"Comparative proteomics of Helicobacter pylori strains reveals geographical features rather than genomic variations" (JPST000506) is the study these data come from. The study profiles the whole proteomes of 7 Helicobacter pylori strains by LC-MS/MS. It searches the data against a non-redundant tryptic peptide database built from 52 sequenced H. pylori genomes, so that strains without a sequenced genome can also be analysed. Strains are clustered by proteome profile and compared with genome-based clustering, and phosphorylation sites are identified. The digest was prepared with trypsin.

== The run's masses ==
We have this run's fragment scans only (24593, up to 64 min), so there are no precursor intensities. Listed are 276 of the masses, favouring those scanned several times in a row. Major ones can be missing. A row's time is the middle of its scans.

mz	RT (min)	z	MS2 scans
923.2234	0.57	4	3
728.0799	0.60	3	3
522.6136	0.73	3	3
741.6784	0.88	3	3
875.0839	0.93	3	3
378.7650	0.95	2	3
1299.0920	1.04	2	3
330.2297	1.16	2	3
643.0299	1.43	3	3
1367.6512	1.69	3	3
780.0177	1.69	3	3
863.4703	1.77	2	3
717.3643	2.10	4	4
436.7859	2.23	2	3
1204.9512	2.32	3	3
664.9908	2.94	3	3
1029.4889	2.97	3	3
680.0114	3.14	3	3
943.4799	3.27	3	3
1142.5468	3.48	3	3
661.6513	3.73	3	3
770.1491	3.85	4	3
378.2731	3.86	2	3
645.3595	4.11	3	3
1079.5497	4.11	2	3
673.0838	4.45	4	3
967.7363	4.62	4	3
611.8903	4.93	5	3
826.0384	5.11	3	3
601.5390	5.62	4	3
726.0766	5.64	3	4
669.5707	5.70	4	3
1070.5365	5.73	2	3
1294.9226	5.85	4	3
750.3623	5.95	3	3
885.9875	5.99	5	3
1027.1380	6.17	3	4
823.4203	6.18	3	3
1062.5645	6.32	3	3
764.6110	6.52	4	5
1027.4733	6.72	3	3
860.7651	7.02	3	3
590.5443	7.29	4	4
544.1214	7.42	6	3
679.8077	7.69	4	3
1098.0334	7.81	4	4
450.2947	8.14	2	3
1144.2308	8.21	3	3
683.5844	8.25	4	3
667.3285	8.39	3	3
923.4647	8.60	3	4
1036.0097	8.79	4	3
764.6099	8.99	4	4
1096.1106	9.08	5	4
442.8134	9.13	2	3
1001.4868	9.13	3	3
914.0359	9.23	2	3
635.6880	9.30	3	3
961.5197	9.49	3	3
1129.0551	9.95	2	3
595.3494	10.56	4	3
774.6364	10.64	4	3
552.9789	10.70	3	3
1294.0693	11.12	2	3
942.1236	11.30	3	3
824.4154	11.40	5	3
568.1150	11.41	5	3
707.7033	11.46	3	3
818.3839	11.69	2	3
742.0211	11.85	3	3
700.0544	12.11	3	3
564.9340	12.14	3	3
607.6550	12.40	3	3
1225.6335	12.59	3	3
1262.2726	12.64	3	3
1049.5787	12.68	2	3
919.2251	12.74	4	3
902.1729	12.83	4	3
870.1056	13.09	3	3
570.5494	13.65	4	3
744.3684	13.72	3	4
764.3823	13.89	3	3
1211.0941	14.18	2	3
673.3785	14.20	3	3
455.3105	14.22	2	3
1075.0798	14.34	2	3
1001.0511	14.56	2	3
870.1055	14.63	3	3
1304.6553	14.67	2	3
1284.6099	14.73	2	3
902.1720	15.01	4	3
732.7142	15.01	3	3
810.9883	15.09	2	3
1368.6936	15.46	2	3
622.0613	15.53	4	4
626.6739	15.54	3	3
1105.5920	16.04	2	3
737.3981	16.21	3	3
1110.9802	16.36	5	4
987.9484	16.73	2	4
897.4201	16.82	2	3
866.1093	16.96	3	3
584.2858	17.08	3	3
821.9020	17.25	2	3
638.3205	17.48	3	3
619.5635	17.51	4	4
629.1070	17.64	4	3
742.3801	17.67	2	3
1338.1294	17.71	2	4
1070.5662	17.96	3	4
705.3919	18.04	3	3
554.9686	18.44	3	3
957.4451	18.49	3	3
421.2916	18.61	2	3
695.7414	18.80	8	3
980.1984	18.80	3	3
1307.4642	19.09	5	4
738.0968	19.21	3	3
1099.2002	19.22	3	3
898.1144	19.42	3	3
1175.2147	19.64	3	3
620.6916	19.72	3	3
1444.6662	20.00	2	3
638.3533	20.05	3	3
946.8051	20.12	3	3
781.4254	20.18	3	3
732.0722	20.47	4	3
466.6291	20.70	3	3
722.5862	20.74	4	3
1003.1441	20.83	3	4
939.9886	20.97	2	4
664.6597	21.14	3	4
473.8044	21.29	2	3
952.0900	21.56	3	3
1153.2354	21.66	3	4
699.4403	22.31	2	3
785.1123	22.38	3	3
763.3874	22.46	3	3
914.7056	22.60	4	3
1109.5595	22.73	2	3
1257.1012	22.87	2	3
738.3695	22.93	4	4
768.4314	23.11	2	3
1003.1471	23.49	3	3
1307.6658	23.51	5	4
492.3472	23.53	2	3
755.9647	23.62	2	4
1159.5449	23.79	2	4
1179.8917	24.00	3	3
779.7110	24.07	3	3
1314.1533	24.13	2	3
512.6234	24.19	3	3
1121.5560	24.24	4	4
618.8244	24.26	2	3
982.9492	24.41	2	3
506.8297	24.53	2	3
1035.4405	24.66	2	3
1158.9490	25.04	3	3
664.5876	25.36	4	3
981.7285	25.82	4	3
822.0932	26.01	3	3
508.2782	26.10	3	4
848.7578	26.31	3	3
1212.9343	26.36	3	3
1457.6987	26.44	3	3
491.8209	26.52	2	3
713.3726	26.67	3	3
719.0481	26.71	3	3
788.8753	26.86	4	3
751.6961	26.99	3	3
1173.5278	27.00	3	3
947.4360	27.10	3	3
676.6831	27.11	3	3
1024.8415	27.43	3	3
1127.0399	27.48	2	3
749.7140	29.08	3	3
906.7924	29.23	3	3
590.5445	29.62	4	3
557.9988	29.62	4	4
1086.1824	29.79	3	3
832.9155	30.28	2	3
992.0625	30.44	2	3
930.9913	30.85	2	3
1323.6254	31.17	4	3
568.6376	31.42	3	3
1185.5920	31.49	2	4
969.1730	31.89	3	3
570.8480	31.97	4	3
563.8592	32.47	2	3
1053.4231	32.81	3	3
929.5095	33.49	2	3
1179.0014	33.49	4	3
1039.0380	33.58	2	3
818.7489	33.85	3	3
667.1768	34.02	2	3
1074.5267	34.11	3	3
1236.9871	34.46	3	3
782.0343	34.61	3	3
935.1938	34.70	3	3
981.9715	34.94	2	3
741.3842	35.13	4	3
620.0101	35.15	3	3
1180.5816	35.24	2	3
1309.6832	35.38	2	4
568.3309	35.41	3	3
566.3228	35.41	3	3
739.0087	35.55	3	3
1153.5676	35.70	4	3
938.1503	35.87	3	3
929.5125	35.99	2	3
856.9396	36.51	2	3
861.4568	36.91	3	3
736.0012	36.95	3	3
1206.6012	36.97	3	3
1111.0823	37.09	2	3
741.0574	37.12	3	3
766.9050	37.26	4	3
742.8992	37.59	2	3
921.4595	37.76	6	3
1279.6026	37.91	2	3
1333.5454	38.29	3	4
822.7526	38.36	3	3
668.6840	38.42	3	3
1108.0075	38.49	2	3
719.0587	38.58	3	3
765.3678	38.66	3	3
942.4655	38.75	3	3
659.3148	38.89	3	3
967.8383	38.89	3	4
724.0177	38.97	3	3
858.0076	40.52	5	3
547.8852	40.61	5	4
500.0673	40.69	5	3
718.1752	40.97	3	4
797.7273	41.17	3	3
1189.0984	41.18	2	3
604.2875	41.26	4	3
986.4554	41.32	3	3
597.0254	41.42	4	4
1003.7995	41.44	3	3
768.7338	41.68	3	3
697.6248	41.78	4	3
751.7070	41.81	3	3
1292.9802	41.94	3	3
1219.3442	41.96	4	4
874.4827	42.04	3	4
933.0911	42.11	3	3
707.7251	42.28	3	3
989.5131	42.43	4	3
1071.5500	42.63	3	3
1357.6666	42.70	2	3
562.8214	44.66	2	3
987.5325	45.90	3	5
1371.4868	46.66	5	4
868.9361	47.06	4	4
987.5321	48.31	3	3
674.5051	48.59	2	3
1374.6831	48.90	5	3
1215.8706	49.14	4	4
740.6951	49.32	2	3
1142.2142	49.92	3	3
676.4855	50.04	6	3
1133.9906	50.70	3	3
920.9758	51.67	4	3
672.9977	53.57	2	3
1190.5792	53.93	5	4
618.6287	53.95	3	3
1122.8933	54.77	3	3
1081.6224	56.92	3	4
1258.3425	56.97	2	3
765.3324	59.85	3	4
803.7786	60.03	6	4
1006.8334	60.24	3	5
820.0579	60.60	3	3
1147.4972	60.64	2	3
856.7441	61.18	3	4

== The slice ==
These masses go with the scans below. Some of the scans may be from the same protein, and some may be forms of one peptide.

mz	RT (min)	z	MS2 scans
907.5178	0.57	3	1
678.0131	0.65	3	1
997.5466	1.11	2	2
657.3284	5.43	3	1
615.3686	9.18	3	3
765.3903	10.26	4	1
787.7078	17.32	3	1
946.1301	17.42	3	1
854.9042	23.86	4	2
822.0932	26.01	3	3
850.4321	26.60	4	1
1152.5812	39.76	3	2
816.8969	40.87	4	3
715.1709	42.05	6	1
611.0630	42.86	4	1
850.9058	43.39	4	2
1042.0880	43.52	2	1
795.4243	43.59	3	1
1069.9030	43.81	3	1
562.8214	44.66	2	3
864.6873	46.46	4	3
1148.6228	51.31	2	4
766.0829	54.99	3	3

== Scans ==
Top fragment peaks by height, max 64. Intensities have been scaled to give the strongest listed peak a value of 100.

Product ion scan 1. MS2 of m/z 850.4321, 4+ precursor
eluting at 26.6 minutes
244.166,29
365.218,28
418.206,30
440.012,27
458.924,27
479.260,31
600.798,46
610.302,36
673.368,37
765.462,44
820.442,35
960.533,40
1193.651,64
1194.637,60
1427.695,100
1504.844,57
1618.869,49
Proposed sequence: DGM(+15.99)NNLVTITFSQTEINPTIADEIFVFKPK [about even, 60%]
From: Outer-membrane lipoprotein carrier protein (BB413_00860, A0A2A6XGY3), if the peptide is right
Explained peaks: 244.166 [y2+]; 765.462 [y6+]; 1193.651 [y10+]; 1504.844 [y13+]; 1618.869 [y14+]

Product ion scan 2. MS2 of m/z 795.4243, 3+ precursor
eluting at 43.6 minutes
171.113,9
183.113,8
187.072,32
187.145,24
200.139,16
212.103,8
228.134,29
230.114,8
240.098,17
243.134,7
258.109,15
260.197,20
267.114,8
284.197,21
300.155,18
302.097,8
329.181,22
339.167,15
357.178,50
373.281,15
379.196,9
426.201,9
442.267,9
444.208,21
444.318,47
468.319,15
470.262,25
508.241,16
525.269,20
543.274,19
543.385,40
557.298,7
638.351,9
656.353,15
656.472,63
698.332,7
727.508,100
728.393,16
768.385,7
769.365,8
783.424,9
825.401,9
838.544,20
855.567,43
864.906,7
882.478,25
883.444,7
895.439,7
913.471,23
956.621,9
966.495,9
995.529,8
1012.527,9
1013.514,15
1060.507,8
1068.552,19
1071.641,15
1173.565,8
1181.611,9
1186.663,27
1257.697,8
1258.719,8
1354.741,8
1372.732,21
Proposed sequence: GLGEISVEQVDADDTQALVALIK [almost certain, 99%]
From: Saccharopine dehydrogenase family protein (HG562_07480, A0AAE7PD45)
Explained peaks: 260.197 [y2+]; 373.281 [y3+]; 187.145 [y3++]; 444.318 [y4+]; 543.385 [y5+]; 656.472 [y6+]; 727.508 [y7+]; 855.567 [y8+]; 956.621 [y9+]; 1071.641 [y10+]; 1186.663 [y11+]; 1257.697 [y12+]; 1372.732 [y13+]; 171.113 [b2+]; 228.134 [b3+]; 357.178 [b4+]; 470.262 [b5+]; 557.298 [b6+]; 656.353 [b7+]; 913.471 [b9+]; 1012.527 [b10+]; 838.544 [y8-NH3+]; 1354.741 [y13-H2O+]; 339.167 [b4-H2O+]; 638.351 [b7-H2O+]; 895.439 [b9-H2O+]; 200.139 [a3+]; 329.181 [a4+]; 442.267 [a5+]; 187.072 [int GE]; 212.103 [int TQ-H2O]; 230.114 [int TQ]; 240.098 [int EQ-H2O]; 243.134 [int EI]; 258.109 [int EQ]; 284.197 [int ALV]; 300.155 [int LGE]; 302.097 [int DAD]; 444.208 [int SVEQ]

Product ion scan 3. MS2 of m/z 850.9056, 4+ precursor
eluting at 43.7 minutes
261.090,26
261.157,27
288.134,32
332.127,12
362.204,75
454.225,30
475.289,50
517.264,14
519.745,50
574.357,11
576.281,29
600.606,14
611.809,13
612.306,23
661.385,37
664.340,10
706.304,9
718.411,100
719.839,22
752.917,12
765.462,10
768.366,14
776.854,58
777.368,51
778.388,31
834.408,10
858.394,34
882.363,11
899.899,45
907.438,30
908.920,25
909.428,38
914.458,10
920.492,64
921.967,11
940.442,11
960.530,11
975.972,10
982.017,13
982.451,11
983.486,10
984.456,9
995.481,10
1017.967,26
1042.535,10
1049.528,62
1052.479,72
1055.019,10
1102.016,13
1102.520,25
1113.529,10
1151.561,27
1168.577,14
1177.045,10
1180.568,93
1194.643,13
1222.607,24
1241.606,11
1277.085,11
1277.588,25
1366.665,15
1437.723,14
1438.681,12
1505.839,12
Proposed sequence: RQNEHLEMIASENYTFASVMEAMGSVLTNK [almost certain, 99%]
From: Serine hydroxymethyltransferase (glyA, P56089)
Explained peaks: 261.157 [y2+]; 362.204 [y3+]; 475.289 [y4+]; 574.357 [y5+]; 661.385 [y6+]; 718.411 [y7+]; 920.492 [y9+]; 1049.528 [y10+]; 1180.568 [y11+]; 1366.665 [y13+]; 1437.723 [y14+]; 778.388 [b6+]; 907.438 [b7+]; 454.225 [b7++]; 519.745 [b8++]; 1151.561 [b9+]; 576.281 [b9++]; 1222.607 [b10+]; 611.809 [b10++]; 1438.681 [b12+]; 719.839 [b12++]; 776.854 [b13++]; 858.394 [b14++]; 908.920 [b15++]; 982.451 [b16++]; 1017.967 [b17++]; 834.408 [y16-H2O++]; 899.899 [b15-H2O++]; 1052.479 [b18-H2O++]; 1102.016 [b19-H2O++]; 1102.520 [b19-NH3++]; 261.090 [int EM]; 332.127 [int MEA]; 909.428 [b15++ isotope]

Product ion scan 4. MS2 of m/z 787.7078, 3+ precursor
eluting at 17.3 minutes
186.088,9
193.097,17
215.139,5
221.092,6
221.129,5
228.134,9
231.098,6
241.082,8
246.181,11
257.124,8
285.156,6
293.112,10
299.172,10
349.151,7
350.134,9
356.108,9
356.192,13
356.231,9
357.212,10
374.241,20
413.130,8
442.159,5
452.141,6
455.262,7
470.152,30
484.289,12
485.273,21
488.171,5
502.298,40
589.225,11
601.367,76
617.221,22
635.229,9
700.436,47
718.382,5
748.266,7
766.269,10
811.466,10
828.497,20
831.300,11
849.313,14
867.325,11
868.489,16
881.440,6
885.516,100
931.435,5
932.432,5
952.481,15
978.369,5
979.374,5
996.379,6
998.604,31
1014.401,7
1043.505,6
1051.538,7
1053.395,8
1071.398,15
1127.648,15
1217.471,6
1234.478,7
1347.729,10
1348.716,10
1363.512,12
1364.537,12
Proposed sequence: SATTLFGSGWNWATYNLDTQK [about even, 60%]
From: a variant or close relative of Superoxide dismutase [Fe] (sodB, P43312), if the peptide is right
Explained peaks: 718.382 [y6+]; 881.440 [y7+]

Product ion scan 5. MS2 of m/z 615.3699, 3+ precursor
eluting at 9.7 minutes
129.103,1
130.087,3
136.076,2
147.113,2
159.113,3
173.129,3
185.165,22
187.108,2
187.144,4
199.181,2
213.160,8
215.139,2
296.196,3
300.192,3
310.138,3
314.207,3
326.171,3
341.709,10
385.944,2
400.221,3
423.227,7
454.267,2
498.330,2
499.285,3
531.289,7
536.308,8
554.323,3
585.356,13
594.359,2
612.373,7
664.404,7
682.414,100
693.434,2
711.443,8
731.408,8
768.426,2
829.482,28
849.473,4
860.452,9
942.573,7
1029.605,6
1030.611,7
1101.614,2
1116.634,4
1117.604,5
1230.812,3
Proposed sequence: KGLTKFLNLILDNQVK [about even, 50%]
From: Putative transposase OrfA (Q68IA4), if the peptide is right
Explained peaks: 147.113 [y1+]; 829.482 [y7+]; 942.573 [y8+]; 585.356 [y10++]; 129.103 [y1-H2O+]; 130.087 [y1-NH3+]

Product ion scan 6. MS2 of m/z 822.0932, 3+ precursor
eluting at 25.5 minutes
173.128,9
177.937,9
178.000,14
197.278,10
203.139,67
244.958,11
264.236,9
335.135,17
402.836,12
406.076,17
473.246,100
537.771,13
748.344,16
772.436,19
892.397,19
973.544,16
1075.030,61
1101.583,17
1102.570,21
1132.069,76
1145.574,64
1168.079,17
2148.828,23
Proposed sequence: NGYLYHGVVAAFAESLRENGIAL [highly likely, 90%]
From: Large ribosomal subunit protein uL18 (rplR, P56043)
Explained peaks: 203.139 [y2+]; 772.436 [y7+]; 1101.583 [y10+]; 335.135 [b3+]; 748.344 [b6+]; 537.771 [b10++]; 1145.574 [b11+]; 1075.030 [b20++]

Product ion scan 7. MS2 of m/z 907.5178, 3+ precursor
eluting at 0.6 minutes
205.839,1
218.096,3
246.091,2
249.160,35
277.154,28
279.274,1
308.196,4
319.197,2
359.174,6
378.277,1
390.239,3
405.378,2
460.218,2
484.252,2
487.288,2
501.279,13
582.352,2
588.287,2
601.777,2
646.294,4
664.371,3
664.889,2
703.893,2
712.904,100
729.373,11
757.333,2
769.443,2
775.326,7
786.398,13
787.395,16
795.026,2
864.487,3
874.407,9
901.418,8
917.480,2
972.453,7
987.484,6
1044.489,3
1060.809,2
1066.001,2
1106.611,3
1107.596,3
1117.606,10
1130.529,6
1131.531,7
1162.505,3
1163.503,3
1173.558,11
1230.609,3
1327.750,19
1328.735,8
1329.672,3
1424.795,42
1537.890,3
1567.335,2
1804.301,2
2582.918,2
Proposed sequence: none found

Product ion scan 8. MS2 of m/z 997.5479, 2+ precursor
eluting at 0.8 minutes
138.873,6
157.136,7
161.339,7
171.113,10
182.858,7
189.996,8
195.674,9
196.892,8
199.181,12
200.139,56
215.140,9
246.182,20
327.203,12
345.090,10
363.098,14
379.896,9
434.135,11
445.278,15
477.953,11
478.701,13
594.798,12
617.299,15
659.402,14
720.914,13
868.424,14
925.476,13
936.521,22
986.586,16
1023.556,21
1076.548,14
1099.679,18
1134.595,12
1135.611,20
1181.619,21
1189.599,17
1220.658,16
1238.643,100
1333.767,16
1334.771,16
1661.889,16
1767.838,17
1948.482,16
Proposed sequence: GIYPTESFIDIVTLAQVK [highly likely, 90%]
From: Outer membrane protein (HPATCC43504_01106, A0AAD1G3Q6)
Explained peaks: 246.182 [y2+]; 445.278 [y4+]; 659.402 [y6+]; 986.586 [y9+]; 1099.679 [y10+]; 1333.767 [y12+]; 171.113 [b2+]; 1334.771 [y12+ isotope]

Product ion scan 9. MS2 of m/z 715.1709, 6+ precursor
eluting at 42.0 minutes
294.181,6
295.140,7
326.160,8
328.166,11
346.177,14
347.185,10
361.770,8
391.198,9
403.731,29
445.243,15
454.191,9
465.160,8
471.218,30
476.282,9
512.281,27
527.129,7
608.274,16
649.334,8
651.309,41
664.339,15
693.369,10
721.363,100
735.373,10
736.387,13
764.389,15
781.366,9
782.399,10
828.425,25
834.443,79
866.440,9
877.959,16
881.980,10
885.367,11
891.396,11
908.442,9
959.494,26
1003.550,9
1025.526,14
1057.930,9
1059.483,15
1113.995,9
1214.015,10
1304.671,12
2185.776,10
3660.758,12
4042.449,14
Proposed sequence: VAGEHNILPASTNPTIPFTVNTEAEHMDM(+15.99)LMVC(+57.02)HHLDK [less likely, 25%]; VAGEHNILPASTNPTIPFTVNTEAEHM(+15.99)DMLMVC(+57.02)HHLDK [less likely, 20%]; VAGEHNILPASTNPTIPFTVNTEAEHMDMLM(+15.99)VC(+57.02)HHLDK [less likely, 20%]
Too few site-determining ions to place the modification firmly.
From: Urease subunit beta (ureB, P69996), if the peptide is right
Explained peaks under the best match: 512.281 [y4+]; 649.334 [y5+]; 908.442 [y7+]; 1113.995 [y18++]; 1214.015 [y20++]; 608.274 [b6+]; 721.363 [b7+]; 834.443 [b8+]; 1304.671 [b13+]; 891.396 [y7-NH3+]; 3660.758 [y32-H2O+]; 693.369 [a7+]; 328.166 [int PFT-H2O]; 346.177 [int PFT]; 445.243 [int PFTV]; 471.218 [int PASTN]

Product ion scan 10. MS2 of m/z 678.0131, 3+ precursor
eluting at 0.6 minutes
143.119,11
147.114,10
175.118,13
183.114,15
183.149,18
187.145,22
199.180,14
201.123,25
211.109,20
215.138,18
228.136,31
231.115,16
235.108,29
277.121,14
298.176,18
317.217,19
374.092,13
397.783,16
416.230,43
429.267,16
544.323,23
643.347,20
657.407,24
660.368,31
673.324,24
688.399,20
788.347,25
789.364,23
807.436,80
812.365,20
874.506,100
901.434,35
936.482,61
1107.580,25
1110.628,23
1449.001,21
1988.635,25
Proposed sequence: M(+15.99)SFGFIGINLEFQNTGIK [more likely than not, 80%]; MSFEFIGIGLEFQNTGIK at M+1 [less likely, 10%]
Another sequence also explains some of the peaks.
From: a variant or close relative of GDP-mannose 4,6-dehydratase (gmd, O24885), if the peptide is right
Explained peaks under the best match: 147.114 [y1+]; 317.217 [y3+]; 660.368 [y6+]; 807.436 [y7+]; 936.482 [y8+]; 201.123 [y4-NH3++]; 643.347 [y6-NH3+]

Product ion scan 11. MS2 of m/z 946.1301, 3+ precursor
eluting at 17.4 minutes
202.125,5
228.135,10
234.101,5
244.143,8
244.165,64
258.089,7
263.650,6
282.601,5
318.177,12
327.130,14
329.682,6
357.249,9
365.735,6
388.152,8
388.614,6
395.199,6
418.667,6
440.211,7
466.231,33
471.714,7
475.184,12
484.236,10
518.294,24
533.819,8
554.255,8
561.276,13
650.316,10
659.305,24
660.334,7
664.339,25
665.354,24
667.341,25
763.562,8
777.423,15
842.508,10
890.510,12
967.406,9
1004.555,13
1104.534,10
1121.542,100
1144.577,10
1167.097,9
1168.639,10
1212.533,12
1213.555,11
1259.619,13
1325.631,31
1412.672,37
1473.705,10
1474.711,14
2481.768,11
Proposed sequence: INPNDLPDFDALVSGFPC(+57.02)QAFSINGK [highly likely, 90%]
From: Cytosine-specific methyltransferase (RGC53_06595, A0AAW8XF48)
Explained peaks: 318.177 [y3+]; 518.294 [y5+]; 665.354 [y6+]; 1121.542 [y10+]; 561.276 [y10++]; 1412.672 [y13+]; 228.135 [b2+]; 554.255 [b5+]; 667.341 [b6+]; 1212.533 [b11+]; 1325.631 [b12+]; 1104.534 [y10-NH3+]; 650.316 [b6-NH3+]; 258.089 [int PC(+57.02)]; 327.130 [int PND]; 440.211 [int PNDL]; 475.184 [int PDFD]; 659.305 [int PDFDAL]
Probable co-eluting peptide: GGHIDLAILGGMEVSQNGDLANWMIPK/3 at m/z 946.14, with 244.165 [y2+]; 357.249 [y3+]; 664.339 [b7+]; 777.423 [b8+]; 890.510 [b9+]; 1004.555 [b11+]; 1144.577 [y10+]

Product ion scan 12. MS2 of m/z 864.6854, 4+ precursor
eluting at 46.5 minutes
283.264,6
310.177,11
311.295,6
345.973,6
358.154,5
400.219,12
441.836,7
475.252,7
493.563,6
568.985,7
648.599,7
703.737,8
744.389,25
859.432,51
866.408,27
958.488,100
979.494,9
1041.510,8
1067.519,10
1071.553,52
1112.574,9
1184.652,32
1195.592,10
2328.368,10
Proposed sequence: EGMSQSNNPSKEELDLIITNALIVDYTGIYK [about even, 60%]
From: Urease subunit beta (ureB, P69996), if the peptide is right
Explained peaks: 310.177 [y2+]; 744.389 [y6+]; 859.432 [y7+]; 958.488 [y8+]; 1071.553 [y9+]; 1184.652 [y10+]; 400.219 [int ITNA]

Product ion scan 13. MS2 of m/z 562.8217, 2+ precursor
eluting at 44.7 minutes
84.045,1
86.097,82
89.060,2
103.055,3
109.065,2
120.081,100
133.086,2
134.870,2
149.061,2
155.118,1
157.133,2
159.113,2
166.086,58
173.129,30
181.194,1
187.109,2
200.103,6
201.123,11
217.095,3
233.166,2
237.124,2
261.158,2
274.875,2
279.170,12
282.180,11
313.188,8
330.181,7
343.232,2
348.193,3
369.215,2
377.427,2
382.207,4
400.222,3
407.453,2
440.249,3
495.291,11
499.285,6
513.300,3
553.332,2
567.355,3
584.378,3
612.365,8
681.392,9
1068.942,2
Proposed sequence: VSLAQLFSIF [almost certain, 99%]
From: Urease subunit beta (ureB, P69996)
Explained peaks: 166.086 [y1+]; 279.170 [y2+]; 187.109 [b2+]; 499.285 [b5+]; 612.365 [b6+]; 261.158 [y2-H2O+]; 348.193 [y3-H2O+]; 282.180 [b3-H2O+]; 159.113 [a2+]; 584.378 [a6+]; 173.129 [int SL-CO]; 200.103 [int AQ]; 201.123 [int SL]; 313.188 [int LAQ]; 400.222 [int SLAQ]; 84.045 [imm Q-NH3]; 86.097 [imm L/I]; 120.081 [imm F]

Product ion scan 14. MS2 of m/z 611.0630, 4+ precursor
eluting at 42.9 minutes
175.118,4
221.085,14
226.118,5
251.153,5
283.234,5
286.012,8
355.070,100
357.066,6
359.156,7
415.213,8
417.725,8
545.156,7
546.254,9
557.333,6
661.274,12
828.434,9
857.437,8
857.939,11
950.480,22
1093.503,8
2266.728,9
Proposed sequence: SGVDAISVGALIHQATFIDMHMK [highly likely, 90%]
From: Probable nicotinate-nucleotide pyrophosphorylase [carboxylating] (nadC, O25909)
Explained peaks: 415.213 [y3+]; 546.254 [y4+]; 661.274 [y5+]; 1093.503 [y9+]; 828.434 [y14++]; 359.156 [b4+]; 857.437 [b10+]; 226.118 [b3-H2O+]

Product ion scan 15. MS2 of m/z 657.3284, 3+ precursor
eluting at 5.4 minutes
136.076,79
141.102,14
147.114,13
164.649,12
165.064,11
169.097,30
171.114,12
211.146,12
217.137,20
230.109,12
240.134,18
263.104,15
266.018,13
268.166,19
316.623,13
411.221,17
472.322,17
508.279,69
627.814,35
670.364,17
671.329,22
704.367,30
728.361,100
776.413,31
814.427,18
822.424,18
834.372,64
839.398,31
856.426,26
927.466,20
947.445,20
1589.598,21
Proposed sequence: unassigned

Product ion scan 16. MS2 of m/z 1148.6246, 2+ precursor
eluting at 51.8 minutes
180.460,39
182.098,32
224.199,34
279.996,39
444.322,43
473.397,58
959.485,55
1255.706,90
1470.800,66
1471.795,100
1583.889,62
Proposed sequence: EELDLIITNALIVDYTGIYK [about even, 60%]
From: Urease subunit beta (ureB, P69996), if the peptide is right
Explained peaks: 1255.706 [y11+]; 1470.800 [y13+]; 1583.889 [y14+]; 1471.795 [y13+ isotope]

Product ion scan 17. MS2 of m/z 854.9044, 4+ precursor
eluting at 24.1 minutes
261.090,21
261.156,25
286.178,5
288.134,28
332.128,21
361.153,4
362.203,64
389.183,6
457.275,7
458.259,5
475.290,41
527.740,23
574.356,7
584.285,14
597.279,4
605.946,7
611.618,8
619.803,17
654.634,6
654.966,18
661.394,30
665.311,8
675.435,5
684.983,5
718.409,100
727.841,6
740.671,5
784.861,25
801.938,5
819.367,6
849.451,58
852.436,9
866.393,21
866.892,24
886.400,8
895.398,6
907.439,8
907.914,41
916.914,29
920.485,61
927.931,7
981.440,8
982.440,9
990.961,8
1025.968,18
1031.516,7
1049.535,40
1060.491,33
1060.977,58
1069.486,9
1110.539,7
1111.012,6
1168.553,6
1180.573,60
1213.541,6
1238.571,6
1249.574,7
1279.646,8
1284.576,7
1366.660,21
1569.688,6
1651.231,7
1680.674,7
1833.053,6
Against scan 3, this peptide measures about 16.00 Da heavier. Recurring here: scan 3's y4+, y5+, y6+, y7+, y9+, y10+, y11+ and y13+. Shifted by that mass, divided by the ion's charge: scan 3's b8++ to 527.740, b9++ to 584.285, b10++ to 619.803, b12++ to 727.841, b13++ to 784.861.
Proposed sequence: RQNEHLEM(+15.99)IASENYTFASVMEAMGSVLTNK [almost certain, 99%]
From: Serine hydroxymethyltransferase (glyA, P56089)
Explained peaks: 261.156 [y2+]; 362.203 [y3+]; 475.290 [y4+]; 574.356 [y5+]; 661.394 [y6+]; 718.409 [y7+]; 849.451 [y8+]; 920.485 [y9+]; 1049.535 [y10+]; 1180.573 [y11+]; 1279.646 [y12+]; 1366.660 [y13+]; 665.311 [b5+]; 907.439 [b7+]; 527.740 [b8++]; 584.285 [b9++]; 619.803 [b10++]; 727.841 [b12++]; 784.861 [b13++]; 866.393 [b14++]; 916.914 [b15++]; 611.618 [b15+++]; 1025.968 [b17++]; 1069.486 [b18++]; 1284.576 [b22++]; 981.440 [b26+++]; 457.275 [y4-H2O+]; 458.259 [y4-NH3+]; 1031.516 [y10-H2O+]; 907.914 [b15-H2O++]; 1060.491 [b18-H2O++]; 1060.977 [b18-NH3++]; 261.090 [int ME]; 332.128 [int MEA]; 389.183 [int ASVM]; 866.892 [b14++ isotope]

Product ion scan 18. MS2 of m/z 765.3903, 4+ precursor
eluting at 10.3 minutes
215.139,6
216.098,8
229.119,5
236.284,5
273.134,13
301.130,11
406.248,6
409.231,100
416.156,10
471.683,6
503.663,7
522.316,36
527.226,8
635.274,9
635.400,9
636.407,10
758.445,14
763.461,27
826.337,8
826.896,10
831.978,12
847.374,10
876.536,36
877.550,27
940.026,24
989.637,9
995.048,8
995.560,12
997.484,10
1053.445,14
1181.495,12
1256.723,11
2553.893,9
Proposed sequence: (+42.01)-M(+15.99)EQNHQNLQSQFFIEHILQILPHR [highly likely, 90%]
From: 3-hydroxyacyl-[acyl-carrier-protein] dehydratase FabZ (fabZ, A0A0J8JTU1)
Explained peaks: 409.231 [y3+]; 522.316 [y4+]; 635.400 [y5+]; 763.461 [y6+]; 876.536 [y7+]; 989.637 [y8+]; 758.445 [y12++]; 831.978 [y13++]; 1053.445 [b8+]; 527.226 [b8++]; 1181.495 [b9+]; 995.048 [y16-NH3++]; 216.098 [int QS]

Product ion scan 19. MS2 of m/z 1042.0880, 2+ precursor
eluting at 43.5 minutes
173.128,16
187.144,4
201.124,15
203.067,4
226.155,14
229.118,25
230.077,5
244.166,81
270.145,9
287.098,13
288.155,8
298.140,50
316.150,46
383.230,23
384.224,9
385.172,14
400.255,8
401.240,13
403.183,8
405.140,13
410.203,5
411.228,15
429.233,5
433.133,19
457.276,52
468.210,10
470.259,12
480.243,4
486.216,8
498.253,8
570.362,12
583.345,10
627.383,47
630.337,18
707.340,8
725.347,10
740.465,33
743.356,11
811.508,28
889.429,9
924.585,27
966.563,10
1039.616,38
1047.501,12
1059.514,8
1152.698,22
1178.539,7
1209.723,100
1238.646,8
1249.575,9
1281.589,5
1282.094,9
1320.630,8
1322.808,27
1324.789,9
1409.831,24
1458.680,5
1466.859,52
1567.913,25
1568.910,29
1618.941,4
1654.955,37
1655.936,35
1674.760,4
Proposed sequence: IDSISTGSLGLDLALGIGGVPK [almost certain, 99%]
From: Protein RecA (recA, P42445)
Explained peaks: 244.166 [y2+]; 400.255 [y4+]; 457.276 [y5+]; 570.362 [y6+]; 627.383 [y7+]; 740.465 [y8+]; 811.508 [y9+]; 924.585 [y10+]; 1039.616 [y11+]; 1152.698 [y12+]; 1209.723 [y13+]; 1322.808 [y14+]; 1409.831 [y15+]; 1466.859 [y16+]; 1567.913 [y17+]; 1654.955 [y18+]; 229.118 [b2+]; 316.150 [b3+]; 429.233 [b4+]; 226.155 [y2-H2O+]; 383.230 [y4-NH3+]; 298.140 [b3-H2O+]; 411.228 [b4-H2O+]; 498.253 [b5-H2O+]; 743.356 [b8-H2O+]; 201.124 [a2+]; 288.155 [a3+]; 401.240 [a4+]; 203.067 [int DS]; 403.183 [int DSIS]; 1568.910 [y17+ isotope]

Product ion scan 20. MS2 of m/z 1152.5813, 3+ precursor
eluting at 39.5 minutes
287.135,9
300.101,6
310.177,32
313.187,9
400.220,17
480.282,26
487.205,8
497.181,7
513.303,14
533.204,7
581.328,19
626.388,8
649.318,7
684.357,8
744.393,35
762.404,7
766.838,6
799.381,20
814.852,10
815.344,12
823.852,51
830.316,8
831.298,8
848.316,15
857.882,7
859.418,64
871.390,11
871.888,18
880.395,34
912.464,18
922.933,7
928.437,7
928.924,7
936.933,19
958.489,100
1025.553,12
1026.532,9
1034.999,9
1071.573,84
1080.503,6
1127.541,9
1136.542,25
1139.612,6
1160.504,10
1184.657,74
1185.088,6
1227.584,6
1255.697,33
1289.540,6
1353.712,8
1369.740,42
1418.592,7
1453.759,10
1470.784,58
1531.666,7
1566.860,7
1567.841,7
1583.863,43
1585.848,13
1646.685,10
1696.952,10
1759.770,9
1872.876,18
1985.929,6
Proposed sequence: EGMSQSNNPSKEELDLIITNALIVDYTGIYK [almost certain, 99%]
From: Urease subunit beta (ureB, P69996)
Explained peaks: 310.177 [y2+]; 480.282 [y4+]; 581.328 [y5+]; 744.393 [y6+]; 859.418 [y7+]; 958.489 [y8+]; 1071.573 [y9+]; 1184.657 [y10+]; 1255.697 [y11+]; 1369.740 [y12+]; 1470.784 [y13+]; 1583.863 [y14+]; 1696.952 [y15+]; 533.204 [b5+]; 848.316 [b8+]; 1160.504 [b11+]; 1289.540 [b12+]; 1418.592 [b13+]; 1531.666 [b14+]; 1646.685 [b15+]; 823.852 [b15++]; 1759.770 [b16+]; 880.395 [b16++]; 1872.876 [b17+]; 936.933 [b17++]; 1985.929 [b18+]; 1136.542 [b21++]; 1453.759 [y13-NH3+]; 1566.860 [y14-NH3+]; 1139.612 [y20-H2O++]; 300.101 [b3-H2O+]; 830.316 [b8-H2O+]; 831.298 [b8-NH3+]; 814.852 [b15-H2O++]; 815.344 [b15-NH3++]; 871.390 [b16-H2O++]; 871.888 [b16-NH3++]; 1034.999 [b19-H2O++]; 1127.541 [b21-H2O++]; 287.135 [int TNA]; 313.187 [int PSK]; 400.220 [int ITNA]; 487.205 [int EELD]; 684.357 [int PSKEEL]

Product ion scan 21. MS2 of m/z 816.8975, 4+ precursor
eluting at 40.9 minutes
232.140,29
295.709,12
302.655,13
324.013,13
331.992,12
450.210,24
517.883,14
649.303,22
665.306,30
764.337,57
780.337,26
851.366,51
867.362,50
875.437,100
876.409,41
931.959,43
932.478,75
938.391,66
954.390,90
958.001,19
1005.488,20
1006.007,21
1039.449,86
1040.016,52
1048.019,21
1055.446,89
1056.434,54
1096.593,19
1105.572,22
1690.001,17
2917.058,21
Proposed sequence: IRPQTIAAEDTLHDMGIFSITSSDSQAM(+15.99)GR [highly likely, 90%]
From: Urease subunit beta (ureB, P69996)
Explained peaks: 232.140 [y2+]; 450.210 [y4+]; 665.306 [y6+]; 780.337 [y7+]; 867.362 [y8+]; 954.390 [y9+]; 1055.446 [y10+]; 875.437 [b16++]; 931.959 [b17++]; 1105.572 [b20++]; 1040.016 [b19-H2O++]

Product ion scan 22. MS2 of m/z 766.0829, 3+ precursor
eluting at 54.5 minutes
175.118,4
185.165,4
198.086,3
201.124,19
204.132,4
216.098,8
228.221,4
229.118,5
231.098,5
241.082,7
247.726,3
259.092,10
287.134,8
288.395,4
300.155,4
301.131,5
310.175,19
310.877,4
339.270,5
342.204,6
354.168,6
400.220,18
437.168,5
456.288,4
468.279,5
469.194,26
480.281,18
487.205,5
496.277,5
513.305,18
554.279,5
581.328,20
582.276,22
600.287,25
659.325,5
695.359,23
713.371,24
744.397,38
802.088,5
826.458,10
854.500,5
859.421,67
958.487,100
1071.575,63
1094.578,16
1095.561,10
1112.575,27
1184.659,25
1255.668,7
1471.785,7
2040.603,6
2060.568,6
Against scan 20, the neutral mass is about 1159.50 Da lighter. Shared peaks include that scan's y2+, y4+, y5+, y6+, y7+, y8+, y9+ and y10+. Shifted by that mass: scan 20's b13+ to 259.092 (b2+ here), b16+ to 600.287 (b5+ here), b17+ to 713.371 (b6+ here).
Proposed sequence: EELDLIITNALIVDYTGIYK [almost certain, 99%]
From: Urease subunit beta (ureB, P69996)
Explained peaks: 310.175 [y2+]; 480.281 [y4+]; 581.328 [y5+]; 744.397 [y6+]; 859.421 [y7+]; 958.487 [y8+]; 1071.575 [y9+]; 1184.659 [y10+]; 259.092 [b2+]; 487.205 [b4+]; 600.287 [b5+]; 713.371 [b6+]; 826.458 [b7+]; 1112.575 [b10+]; 241.082 [b2-H2O+]; 354.168 [b3-H2O+]; 469.194 [b4-H2O+]; 582.276 [b5-H2O+]; 695.359 [b6-H2O+]; 1094.578 [b10-H2O+]; 1095.561 [b10-NH3+]; 231.098 [a2+]; 198.086 [int TN-H2O]; 201.124 [int LD-CO]; 216.098 [int TN]; 229.118 [int LD]; 287.134 [int TNA]; 342.204 [int LDL]; 400.220 [int ITNA]; 437.168 [int DYTG]

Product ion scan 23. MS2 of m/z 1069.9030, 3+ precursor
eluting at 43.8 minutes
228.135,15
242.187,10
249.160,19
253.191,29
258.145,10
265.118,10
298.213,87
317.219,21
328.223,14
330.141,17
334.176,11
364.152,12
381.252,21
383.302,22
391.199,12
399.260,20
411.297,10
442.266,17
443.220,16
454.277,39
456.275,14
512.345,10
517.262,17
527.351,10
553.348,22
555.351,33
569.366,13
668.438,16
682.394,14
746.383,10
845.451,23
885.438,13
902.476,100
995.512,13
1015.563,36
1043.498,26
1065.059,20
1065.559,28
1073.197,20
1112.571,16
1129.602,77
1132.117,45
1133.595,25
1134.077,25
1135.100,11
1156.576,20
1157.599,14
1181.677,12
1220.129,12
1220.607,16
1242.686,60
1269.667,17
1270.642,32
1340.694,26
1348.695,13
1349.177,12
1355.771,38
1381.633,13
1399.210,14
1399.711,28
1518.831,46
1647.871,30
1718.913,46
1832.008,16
Proposed sequence: IALITGVTGQDGSYLAEYLLNLGYEVHGLK [almost certain, 99%]
From: GDP-mannose 4,6-dehydratase (gmd, O24885)
Explained peaks: 317.219 [y3+]; 454.277 [y4+]; 553.348 [y5+]; 682.394 [y6+]; 845.451 [y7+]; 902.476 [y8+]; 1015.563 [y9+]; 1129.602 [y10+]; 1242.686 [y11+]; 1355.771 [y12+]; 1518.831 [y13+]; 1647.871 [y14+]; 1718.913 [y15+]; 1832.008 [y16+]; 1220.129 [y22++]; 1270.642 [y23++]; 1348.695 [y25++]; 1399.210 [y26++]; 298.213 [b3+]; 411.297 [b4+]; 512.345 [b5+]; 569.366 [b6+]; 668.438 [b7+]; 242.187 [y2-H2O+]; 885.438 [y8-NH3+]; 1112.571 [y10-NH3+]; 383.302 [a4+]; 228.135 [int LN]; 258.145 [int TGV]; 328.223 [int LIT]; 334.176 [int LGY]; 364.152 [int AEY]; 399.260 [int ALIT]; 1399.711 [y26++ isotope]

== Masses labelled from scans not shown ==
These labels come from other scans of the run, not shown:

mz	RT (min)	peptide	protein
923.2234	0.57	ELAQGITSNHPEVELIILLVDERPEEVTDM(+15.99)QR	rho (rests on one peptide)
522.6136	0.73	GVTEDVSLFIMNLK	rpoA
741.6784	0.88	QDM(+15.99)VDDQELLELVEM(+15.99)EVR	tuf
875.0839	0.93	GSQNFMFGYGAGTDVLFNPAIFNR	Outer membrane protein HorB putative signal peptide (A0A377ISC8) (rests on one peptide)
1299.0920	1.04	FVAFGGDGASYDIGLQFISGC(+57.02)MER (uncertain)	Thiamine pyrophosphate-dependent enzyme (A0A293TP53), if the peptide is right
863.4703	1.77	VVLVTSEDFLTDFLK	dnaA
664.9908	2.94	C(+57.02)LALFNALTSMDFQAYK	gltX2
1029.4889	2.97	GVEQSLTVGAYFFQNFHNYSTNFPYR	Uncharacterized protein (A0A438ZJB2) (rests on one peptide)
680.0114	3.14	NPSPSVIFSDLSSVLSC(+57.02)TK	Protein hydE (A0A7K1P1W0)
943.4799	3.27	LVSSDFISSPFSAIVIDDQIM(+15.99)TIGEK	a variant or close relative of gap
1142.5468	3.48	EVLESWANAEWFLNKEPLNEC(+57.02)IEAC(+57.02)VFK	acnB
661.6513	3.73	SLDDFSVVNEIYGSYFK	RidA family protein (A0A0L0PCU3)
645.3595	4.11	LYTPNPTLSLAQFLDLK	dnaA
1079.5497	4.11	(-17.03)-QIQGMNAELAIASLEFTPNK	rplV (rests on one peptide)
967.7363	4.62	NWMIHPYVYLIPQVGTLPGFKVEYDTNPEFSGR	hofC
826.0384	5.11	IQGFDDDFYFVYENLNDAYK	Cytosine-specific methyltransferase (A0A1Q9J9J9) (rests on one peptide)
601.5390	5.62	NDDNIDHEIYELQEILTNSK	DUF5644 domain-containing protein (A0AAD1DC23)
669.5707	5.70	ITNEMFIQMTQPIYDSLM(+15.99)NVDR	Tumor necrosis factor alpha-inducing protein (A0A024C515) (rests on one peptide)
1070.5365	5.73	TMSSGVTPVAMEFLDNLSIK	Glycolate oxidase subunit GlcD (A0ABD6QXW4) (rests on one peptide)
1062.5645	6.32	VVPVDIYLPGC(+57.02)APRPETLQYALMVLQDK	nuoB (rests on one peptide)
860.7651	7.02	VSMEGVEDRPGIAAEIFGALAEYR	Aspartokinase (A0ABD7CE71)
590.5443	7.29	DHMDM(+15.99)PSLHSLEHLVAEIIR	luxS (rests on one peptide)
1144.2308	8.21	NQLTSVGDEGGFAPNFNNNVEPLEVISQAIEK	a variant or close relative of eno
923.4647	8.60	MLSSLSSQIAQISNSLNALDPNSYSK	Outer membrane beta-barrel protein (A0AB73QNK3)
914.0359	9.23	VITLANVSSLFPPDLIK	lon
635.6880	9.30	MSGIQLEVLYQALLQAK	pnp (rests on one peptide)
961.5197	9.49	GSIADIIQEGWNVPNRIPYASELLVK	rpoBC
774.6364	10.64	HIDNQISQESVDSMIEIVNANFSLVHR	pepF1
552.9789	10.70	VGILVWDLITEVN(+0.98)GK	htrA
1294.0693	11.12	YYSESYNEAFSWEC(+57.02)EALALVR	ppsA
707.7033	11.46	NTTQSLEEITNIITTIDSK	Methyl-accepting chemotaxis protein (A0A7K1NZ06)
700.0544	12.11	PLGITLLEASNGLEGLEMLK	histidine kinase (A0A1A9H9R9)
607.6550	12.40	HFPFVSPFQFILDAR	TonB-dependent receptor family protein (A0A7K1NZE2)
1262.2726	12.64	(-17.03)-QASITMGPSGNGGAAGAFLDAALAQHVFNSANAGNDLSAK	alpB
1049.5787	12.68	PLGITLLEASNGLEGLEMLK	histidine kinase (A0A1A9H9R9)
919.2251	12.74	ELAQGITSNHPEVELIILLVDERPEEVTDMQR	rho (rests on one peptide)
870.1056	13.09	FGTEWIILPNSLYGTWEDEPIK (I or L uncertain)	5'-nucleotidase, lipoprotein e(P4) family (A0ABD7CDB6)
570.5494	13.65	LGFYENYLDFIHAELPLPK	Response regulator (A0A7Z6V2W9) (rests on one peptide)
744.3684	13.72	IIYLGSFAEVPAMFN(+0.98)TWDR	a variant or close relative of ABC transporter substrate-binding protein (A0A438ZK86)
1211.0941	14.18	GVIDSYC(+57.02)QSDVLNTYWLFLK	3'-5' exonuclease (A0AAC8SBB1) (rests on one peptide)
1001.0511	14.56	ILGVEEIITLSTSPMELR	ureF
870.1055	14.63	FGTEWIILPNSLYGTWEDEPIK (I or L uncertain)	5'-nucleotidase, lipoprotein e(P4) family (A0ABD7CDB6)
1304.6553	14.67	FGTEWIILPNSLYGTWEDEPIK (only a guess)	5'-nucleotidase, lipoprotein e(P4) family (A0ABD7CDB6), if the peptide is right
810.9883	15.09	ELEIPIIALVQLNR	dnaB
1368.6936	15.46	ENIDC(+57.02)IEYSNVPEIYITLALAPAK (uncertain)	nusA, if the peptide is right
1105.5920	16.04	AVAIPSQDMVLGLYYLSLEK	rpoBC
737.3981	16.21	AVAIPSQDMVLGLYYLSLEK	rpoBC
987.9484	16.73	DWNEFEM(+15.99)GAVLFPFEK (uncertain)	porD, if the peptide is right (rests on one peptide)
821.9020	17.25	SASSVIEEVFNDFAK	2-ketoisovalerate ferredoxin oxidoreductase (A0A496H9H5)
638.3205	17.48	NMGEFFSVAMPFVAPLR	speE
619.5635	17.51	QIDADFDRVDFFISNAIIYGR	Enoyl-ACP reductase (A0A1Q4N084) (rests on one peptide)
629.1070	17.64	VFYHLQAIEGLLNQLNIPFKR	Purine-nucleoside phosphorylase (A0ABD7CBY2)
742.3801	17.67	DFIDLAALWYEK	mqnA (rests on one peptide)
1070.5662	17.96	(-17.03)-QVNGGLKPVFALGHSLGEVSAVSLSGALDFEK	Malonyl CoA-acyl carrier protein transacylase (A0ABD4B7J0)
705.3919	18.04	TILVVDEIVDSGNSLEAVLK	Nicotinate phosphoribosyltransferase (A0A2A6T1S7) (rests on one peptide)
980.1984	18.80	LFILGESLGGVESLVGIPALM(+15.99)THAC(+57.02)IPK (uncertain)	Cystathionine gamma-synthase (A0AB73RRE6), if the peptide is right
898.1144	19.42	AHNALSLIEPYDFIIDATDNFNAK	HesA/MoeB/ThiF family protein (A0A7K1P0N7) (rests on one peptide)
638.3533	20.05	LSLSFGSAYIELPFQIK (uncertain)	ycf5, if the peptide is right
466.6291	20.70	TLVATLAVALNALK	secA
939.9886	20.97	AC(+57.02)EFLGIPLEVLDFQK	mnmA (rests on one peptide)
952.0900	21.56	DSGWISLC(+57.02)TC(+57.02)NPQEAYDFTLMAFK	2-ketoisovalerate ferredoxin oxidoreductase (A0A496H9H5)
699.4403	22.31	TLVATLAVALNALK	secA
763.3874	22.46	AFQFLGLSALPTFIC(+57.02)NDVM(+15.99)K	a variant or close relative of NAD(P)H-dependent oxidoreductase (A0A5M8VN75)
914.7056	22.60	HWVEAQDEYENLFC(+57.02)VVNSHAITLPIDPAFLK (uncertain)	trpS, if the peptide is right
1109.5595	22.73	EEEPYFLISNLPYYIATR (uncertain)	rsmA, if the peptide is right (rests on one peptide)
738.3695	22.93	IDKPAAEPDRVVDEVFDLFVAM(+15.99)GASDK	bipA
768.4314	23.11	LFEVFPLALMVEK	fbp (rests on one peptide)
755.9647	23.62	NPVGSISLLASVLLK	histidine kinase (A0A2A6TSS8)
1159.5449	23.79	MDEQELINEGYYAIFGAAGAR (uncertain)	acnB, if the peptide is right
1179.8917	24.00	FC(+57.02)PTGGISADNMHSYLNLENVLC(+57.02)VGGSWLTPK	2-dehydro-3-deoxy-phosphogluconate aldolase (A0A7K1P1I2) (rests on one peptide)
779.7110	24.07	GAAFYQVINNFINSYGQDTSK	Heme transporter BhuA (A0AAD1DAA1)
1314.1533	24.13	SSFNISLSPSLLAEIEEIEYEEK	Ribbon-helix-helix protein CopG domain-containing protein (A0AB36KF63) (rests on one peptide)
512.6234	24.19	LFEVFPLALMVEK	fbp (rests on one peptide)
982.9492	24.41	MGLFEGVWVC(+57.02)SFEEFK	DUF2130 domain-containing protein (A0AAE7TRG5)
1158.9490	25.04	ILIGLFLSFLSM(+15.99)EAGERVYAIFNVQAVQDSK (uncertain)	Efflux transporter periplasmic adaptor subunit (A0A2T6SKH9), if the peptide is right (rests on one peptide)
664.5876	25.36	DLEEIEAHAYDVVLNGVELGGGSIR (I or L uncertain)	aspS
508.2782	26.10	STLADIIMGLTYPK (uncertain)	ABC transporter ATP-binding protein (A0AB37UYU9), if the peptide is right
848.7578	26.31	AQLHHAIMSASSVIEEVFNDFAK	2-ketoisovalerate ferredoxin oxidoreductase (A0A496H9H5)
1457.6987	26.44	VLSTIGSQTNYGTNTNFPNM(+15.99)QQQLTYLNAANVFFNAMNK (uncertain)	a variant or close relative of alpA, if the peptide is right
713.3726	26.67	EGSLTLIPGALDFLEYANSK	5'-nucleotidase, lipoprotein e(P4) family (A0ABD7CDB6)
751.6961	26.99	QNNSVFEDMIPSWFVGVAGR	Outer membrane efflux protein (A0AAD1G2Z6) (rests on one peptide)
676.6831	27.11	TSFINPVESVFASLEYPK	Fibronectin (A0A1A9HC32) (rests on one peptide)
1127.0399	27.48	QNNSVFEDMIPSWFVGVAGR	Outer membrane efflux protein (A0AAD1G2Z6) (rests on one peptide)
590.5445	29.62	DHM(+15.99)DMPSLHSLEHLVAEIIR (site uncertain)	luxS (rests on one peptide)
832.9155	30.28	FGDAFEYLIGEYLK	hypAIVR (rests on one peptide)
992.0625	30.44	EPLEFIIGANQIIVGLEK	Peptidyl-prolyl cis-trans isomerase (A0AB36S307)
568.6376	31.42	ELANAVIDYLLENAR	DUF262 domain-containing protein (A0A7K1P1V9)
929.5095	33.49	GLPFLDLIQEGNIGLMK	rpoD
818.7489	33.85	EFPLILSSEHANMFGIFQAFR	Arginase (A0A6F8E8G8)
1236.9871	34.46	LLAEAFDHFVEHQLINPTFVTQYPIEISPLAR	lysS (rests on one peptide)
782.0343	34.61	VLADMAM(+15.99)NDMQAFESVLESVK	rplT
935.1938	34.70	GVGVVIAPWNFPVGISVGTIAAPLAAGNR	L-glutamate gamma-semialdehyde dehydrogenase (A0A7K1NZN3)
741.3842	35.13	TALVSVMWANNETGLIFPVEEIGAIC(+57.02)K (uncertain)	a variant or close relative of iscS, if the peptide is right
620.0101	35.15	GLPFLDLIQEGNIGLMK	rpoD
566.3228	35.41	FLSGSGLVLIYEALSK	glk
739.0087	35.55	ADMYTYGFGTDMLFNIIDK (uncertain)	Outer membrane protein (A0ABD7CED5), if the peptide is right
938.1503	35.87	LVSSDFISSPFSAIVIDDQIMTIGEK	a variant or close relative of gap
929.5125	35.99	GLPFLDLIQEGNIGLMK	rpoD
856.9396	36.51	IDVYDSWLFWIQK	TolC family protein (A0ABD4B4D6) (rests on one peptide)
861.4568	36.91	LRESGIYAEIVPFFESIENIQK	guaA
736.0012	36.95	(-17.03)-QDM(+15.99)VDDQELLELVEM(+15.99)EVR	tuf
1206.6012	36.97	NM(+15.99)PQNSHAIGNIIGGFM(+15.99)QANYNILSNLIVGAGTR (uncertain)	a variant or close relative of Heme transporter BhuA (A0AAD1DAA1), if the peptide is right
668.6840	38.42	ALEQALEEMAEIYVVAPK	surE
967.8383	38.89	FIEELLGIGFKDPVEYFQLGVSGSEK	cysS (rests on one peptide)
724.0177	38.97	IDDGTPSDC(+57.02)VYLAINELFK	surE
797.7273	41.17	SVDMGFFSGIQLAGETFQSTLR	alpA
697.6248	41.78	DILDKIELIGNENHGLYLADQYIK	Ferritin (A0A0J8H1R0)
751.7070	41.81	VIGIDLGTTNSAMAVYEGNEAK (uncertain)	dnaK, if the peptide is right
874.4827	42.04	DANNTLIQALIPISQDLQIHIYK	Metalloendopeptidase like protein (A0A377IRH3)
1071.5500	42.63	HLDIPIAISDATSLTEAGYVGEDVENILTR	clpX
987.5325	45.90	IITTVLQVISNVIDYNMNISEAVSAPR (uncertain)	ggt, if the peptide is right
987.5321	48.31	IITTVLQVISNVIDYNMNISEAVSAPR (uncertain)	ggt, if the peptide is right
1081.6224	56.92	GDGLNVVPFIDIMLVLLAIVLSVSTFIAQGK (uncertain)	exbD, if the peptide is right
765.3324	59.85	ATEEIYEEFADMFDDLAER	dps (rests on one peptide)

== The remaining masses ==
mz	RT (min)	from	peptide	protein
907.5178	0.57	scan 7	unknown	-
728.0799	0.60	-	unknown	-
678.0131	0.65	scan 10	M(+15.99)SFGFIGINLEFQNTGIK (uncertain)	a variant or close relative of gmd, if the peptide is right
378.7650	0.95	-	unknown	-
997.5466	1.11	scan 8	GIYPTESFIDIVTLAQVK	Outer membrane protein (A0AAD1G3Q6)
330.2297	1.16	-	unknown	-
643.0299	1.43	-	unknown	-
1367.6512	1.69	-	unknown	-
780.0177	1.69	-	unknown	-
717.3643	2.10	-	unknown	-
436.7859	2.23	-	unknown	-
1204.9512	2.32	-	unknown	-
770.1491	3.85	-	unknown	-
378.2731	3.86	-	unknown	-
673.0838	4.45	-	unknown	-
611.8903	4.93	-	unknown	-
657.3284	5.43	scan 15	unknown	-
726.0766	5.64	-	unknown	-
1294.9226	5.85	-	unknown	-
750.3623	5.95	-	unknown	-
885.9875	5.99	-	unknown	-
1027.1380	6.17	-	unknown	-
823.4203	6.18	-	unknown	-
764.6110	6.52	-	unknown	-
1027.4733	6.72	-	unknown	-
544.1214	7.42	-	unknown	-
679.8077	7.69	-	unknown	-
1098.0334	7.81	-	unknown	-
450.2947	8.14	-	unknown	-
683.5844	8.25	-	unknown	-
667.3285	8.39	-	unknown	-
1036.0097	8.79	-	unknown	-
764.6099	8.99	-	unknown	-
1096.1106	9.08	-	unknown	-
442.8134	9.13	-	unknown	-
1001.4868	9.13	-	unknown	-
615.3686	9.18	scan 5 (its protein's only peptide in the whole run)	KGLTKFLNLILDNQVK (uncertain)	Putative transposase OrfA (Q68IA4), if the peptide is right (rests on one peptide)
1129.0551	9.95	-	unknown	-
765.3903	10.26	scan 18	(+42.01)-M(+15.99)EQNHQNLQSQFFIEHILQILPHR	fabZ
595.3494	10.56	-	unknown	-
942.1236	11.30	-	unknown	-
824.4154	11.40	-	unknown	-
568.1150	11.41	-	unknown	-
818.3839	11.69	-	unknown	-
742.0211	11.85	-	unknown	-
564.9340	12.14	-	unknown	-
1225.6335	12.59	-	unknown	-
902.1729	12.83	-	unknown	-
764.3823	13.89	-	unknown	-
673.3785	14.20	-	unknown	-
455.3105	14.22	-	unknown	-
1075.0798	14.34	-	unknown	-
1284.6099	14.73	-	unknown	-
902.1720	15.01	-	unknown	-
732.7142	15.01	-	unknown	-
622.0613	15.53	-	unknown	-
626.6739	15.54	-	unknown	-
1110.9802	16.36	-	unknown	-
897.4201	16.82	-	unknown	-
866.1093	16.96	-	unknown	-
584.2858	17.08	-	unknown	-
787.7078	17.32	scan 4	SATTLFGSGWNWATYNLDTQK (uncertain)	a variant or close relative of sodB, if the peptide is right
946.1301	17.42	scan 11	INPNDLPDFDALVSGFPC(+57.02)QAFSINGK	Cytosine-specific methyltransferase (A0AAW8XF48)
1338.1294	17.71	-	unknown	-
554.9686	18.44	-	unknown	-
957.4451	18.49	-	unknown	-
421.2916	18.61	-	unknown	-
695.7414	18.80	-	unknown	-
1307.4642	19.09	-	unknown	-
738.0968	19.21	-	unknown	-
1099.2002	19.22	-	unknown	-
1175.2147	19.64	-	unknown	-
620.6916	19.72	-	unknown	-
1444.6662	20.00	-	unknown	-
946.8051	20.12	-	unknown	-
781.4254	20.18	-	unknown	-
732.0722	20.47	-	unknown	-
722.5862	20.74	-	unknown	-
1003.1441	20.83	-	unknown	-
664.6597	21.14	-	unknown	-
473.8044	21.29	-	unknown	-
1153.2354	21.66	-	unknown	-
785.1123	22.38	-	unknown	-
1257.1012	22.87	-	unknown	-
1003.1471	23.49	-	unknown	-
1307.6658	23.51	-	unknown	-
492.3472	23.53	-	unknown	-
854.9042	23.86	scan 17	RQNEHLEM(+15.99)IASENYTFASVMEAMGSVLTNK	glyA
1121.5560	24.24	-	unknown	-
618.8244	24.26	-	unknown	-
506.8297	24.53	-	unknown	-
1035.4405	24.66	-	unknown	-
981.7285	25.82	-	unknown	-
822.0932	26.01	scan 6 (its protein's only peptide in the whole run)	NGYLYHGVVAAFAESLRENGIAL	rplR (rests on one peptide)
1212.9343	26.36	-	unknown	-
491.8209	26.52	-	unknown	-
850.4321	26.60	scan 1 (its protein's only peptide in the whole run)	DGM(+15.99)NNLVTITFSQTEINPTIADEIFVFKPK (uncertain)	Outer-membrane lipoprotein carrier protein (A0A2A6XGY3), if the peptide is right (rests on one peptide)
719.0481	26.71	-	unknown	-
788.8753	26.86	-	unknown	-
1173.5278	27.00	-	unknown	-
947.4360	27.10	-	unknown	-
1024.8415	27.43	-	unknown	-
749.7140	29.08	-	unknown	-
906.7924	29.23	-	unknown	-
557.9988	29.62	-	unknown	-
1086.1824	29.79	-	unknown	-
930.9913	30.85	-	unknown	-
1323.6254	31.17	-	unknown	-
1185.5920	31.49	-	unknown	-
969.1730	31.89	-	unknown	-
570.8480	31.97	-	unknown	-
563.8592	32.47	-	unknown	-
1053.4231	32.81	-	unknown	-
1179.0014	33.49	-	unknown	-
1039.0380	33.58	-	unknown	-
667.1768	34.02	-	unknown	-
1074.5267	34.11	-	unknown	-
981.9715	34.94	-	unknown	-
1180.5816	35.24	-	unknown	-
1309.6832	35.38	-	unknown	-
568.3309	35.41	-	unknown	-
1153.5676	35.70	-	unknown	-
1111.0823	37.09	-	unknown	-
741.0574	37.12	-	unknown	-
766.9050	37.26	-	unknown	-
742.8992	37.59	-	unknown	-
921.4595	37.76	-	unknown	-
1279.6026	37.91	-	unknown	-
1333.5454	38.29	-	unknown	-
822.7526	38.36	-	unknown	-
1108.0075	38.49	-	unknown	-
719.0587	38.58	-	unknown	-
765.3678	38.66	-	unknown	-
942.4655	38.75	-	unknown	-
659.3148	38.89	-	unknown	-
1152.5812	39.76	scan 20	EGMSQSNNPSKEELDLIITNALIVDYTGIYK	ureB
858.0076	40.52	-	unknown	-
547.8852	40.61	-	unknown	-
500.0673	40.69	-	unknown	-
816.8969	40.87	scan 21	IRPQTIAAEDTLHDMGIFSITSSDSQAM(+15.99)GR	ureB
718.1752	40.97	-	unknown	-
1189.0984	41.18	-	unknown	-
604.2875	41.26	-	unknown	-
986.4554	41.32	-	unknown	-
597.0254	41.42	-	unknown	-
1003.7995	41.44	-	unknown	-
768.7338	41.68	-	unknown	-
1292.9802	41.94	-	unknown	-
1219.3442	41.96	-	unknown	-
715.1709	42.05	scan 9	VAGEHNILPASTNPTIPFTVNTEAEHMDM(+15.99)LMVC(+57.02)HHLDK (only a guess)	ureB, if the peptide is right
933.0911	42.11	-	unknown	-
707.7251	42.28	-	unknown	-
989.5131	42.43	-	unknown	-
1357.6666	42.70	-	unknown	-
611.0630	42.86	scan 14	SGVDAISVGALIHQATFIDMHMK	nadC
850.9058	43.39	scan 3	RQNEHLEMIASENYTFASVMEAMGSVLTNK	glyA
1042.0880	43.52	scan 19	IDSISTGSLGLDLALGIGGVPK	recA
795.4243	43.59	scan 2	GLGEISVEQVDADDTQALVALIK	Saccharopine dehydrogenase family protein (A0AAE7PD45)
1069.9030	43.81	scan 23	IALITGVTGQDGSYLAEYLLNLGYEVHGLK	gmd
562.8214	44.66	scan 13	VSLAQLFSIF	ureB
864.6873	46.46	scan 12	EGMSQSNNPSKEELDLIITNALIVDYTGIYK (uncertain)	ureB, if the peptide is right
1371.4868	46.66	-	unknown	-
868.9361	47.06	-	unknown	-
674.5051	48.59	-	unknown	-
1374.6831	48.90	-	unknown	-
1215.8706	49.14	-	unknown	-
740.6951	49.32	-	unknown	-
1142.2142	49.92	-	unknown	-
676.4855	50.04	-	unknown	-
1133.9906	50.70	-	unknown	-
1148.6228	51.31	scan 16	EELDLIITNALIVDYTGIYK (uncertain)	ureB, if the peptide is right
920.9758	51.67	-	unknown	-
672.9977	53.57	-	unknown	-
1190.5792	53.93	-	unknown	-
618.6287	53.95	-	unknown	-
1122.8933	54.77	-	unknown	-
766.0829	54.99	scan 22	EELDLIITNALIVDYTGIYK	ureB
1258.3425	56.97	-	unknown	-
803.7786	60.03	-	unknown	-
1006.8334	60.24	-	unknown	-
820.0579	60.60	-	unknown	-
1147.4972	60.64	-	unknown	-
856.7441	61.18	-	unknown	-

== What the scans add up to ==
- Scans 13, 20, 21 and 22: 4 peptides of Urease subunit beta (ureB, P69996). These scans cover residues 53-83, 339-368 and 560-569 of its 569 residues. Scans 9, 12 and 16 may belong here too.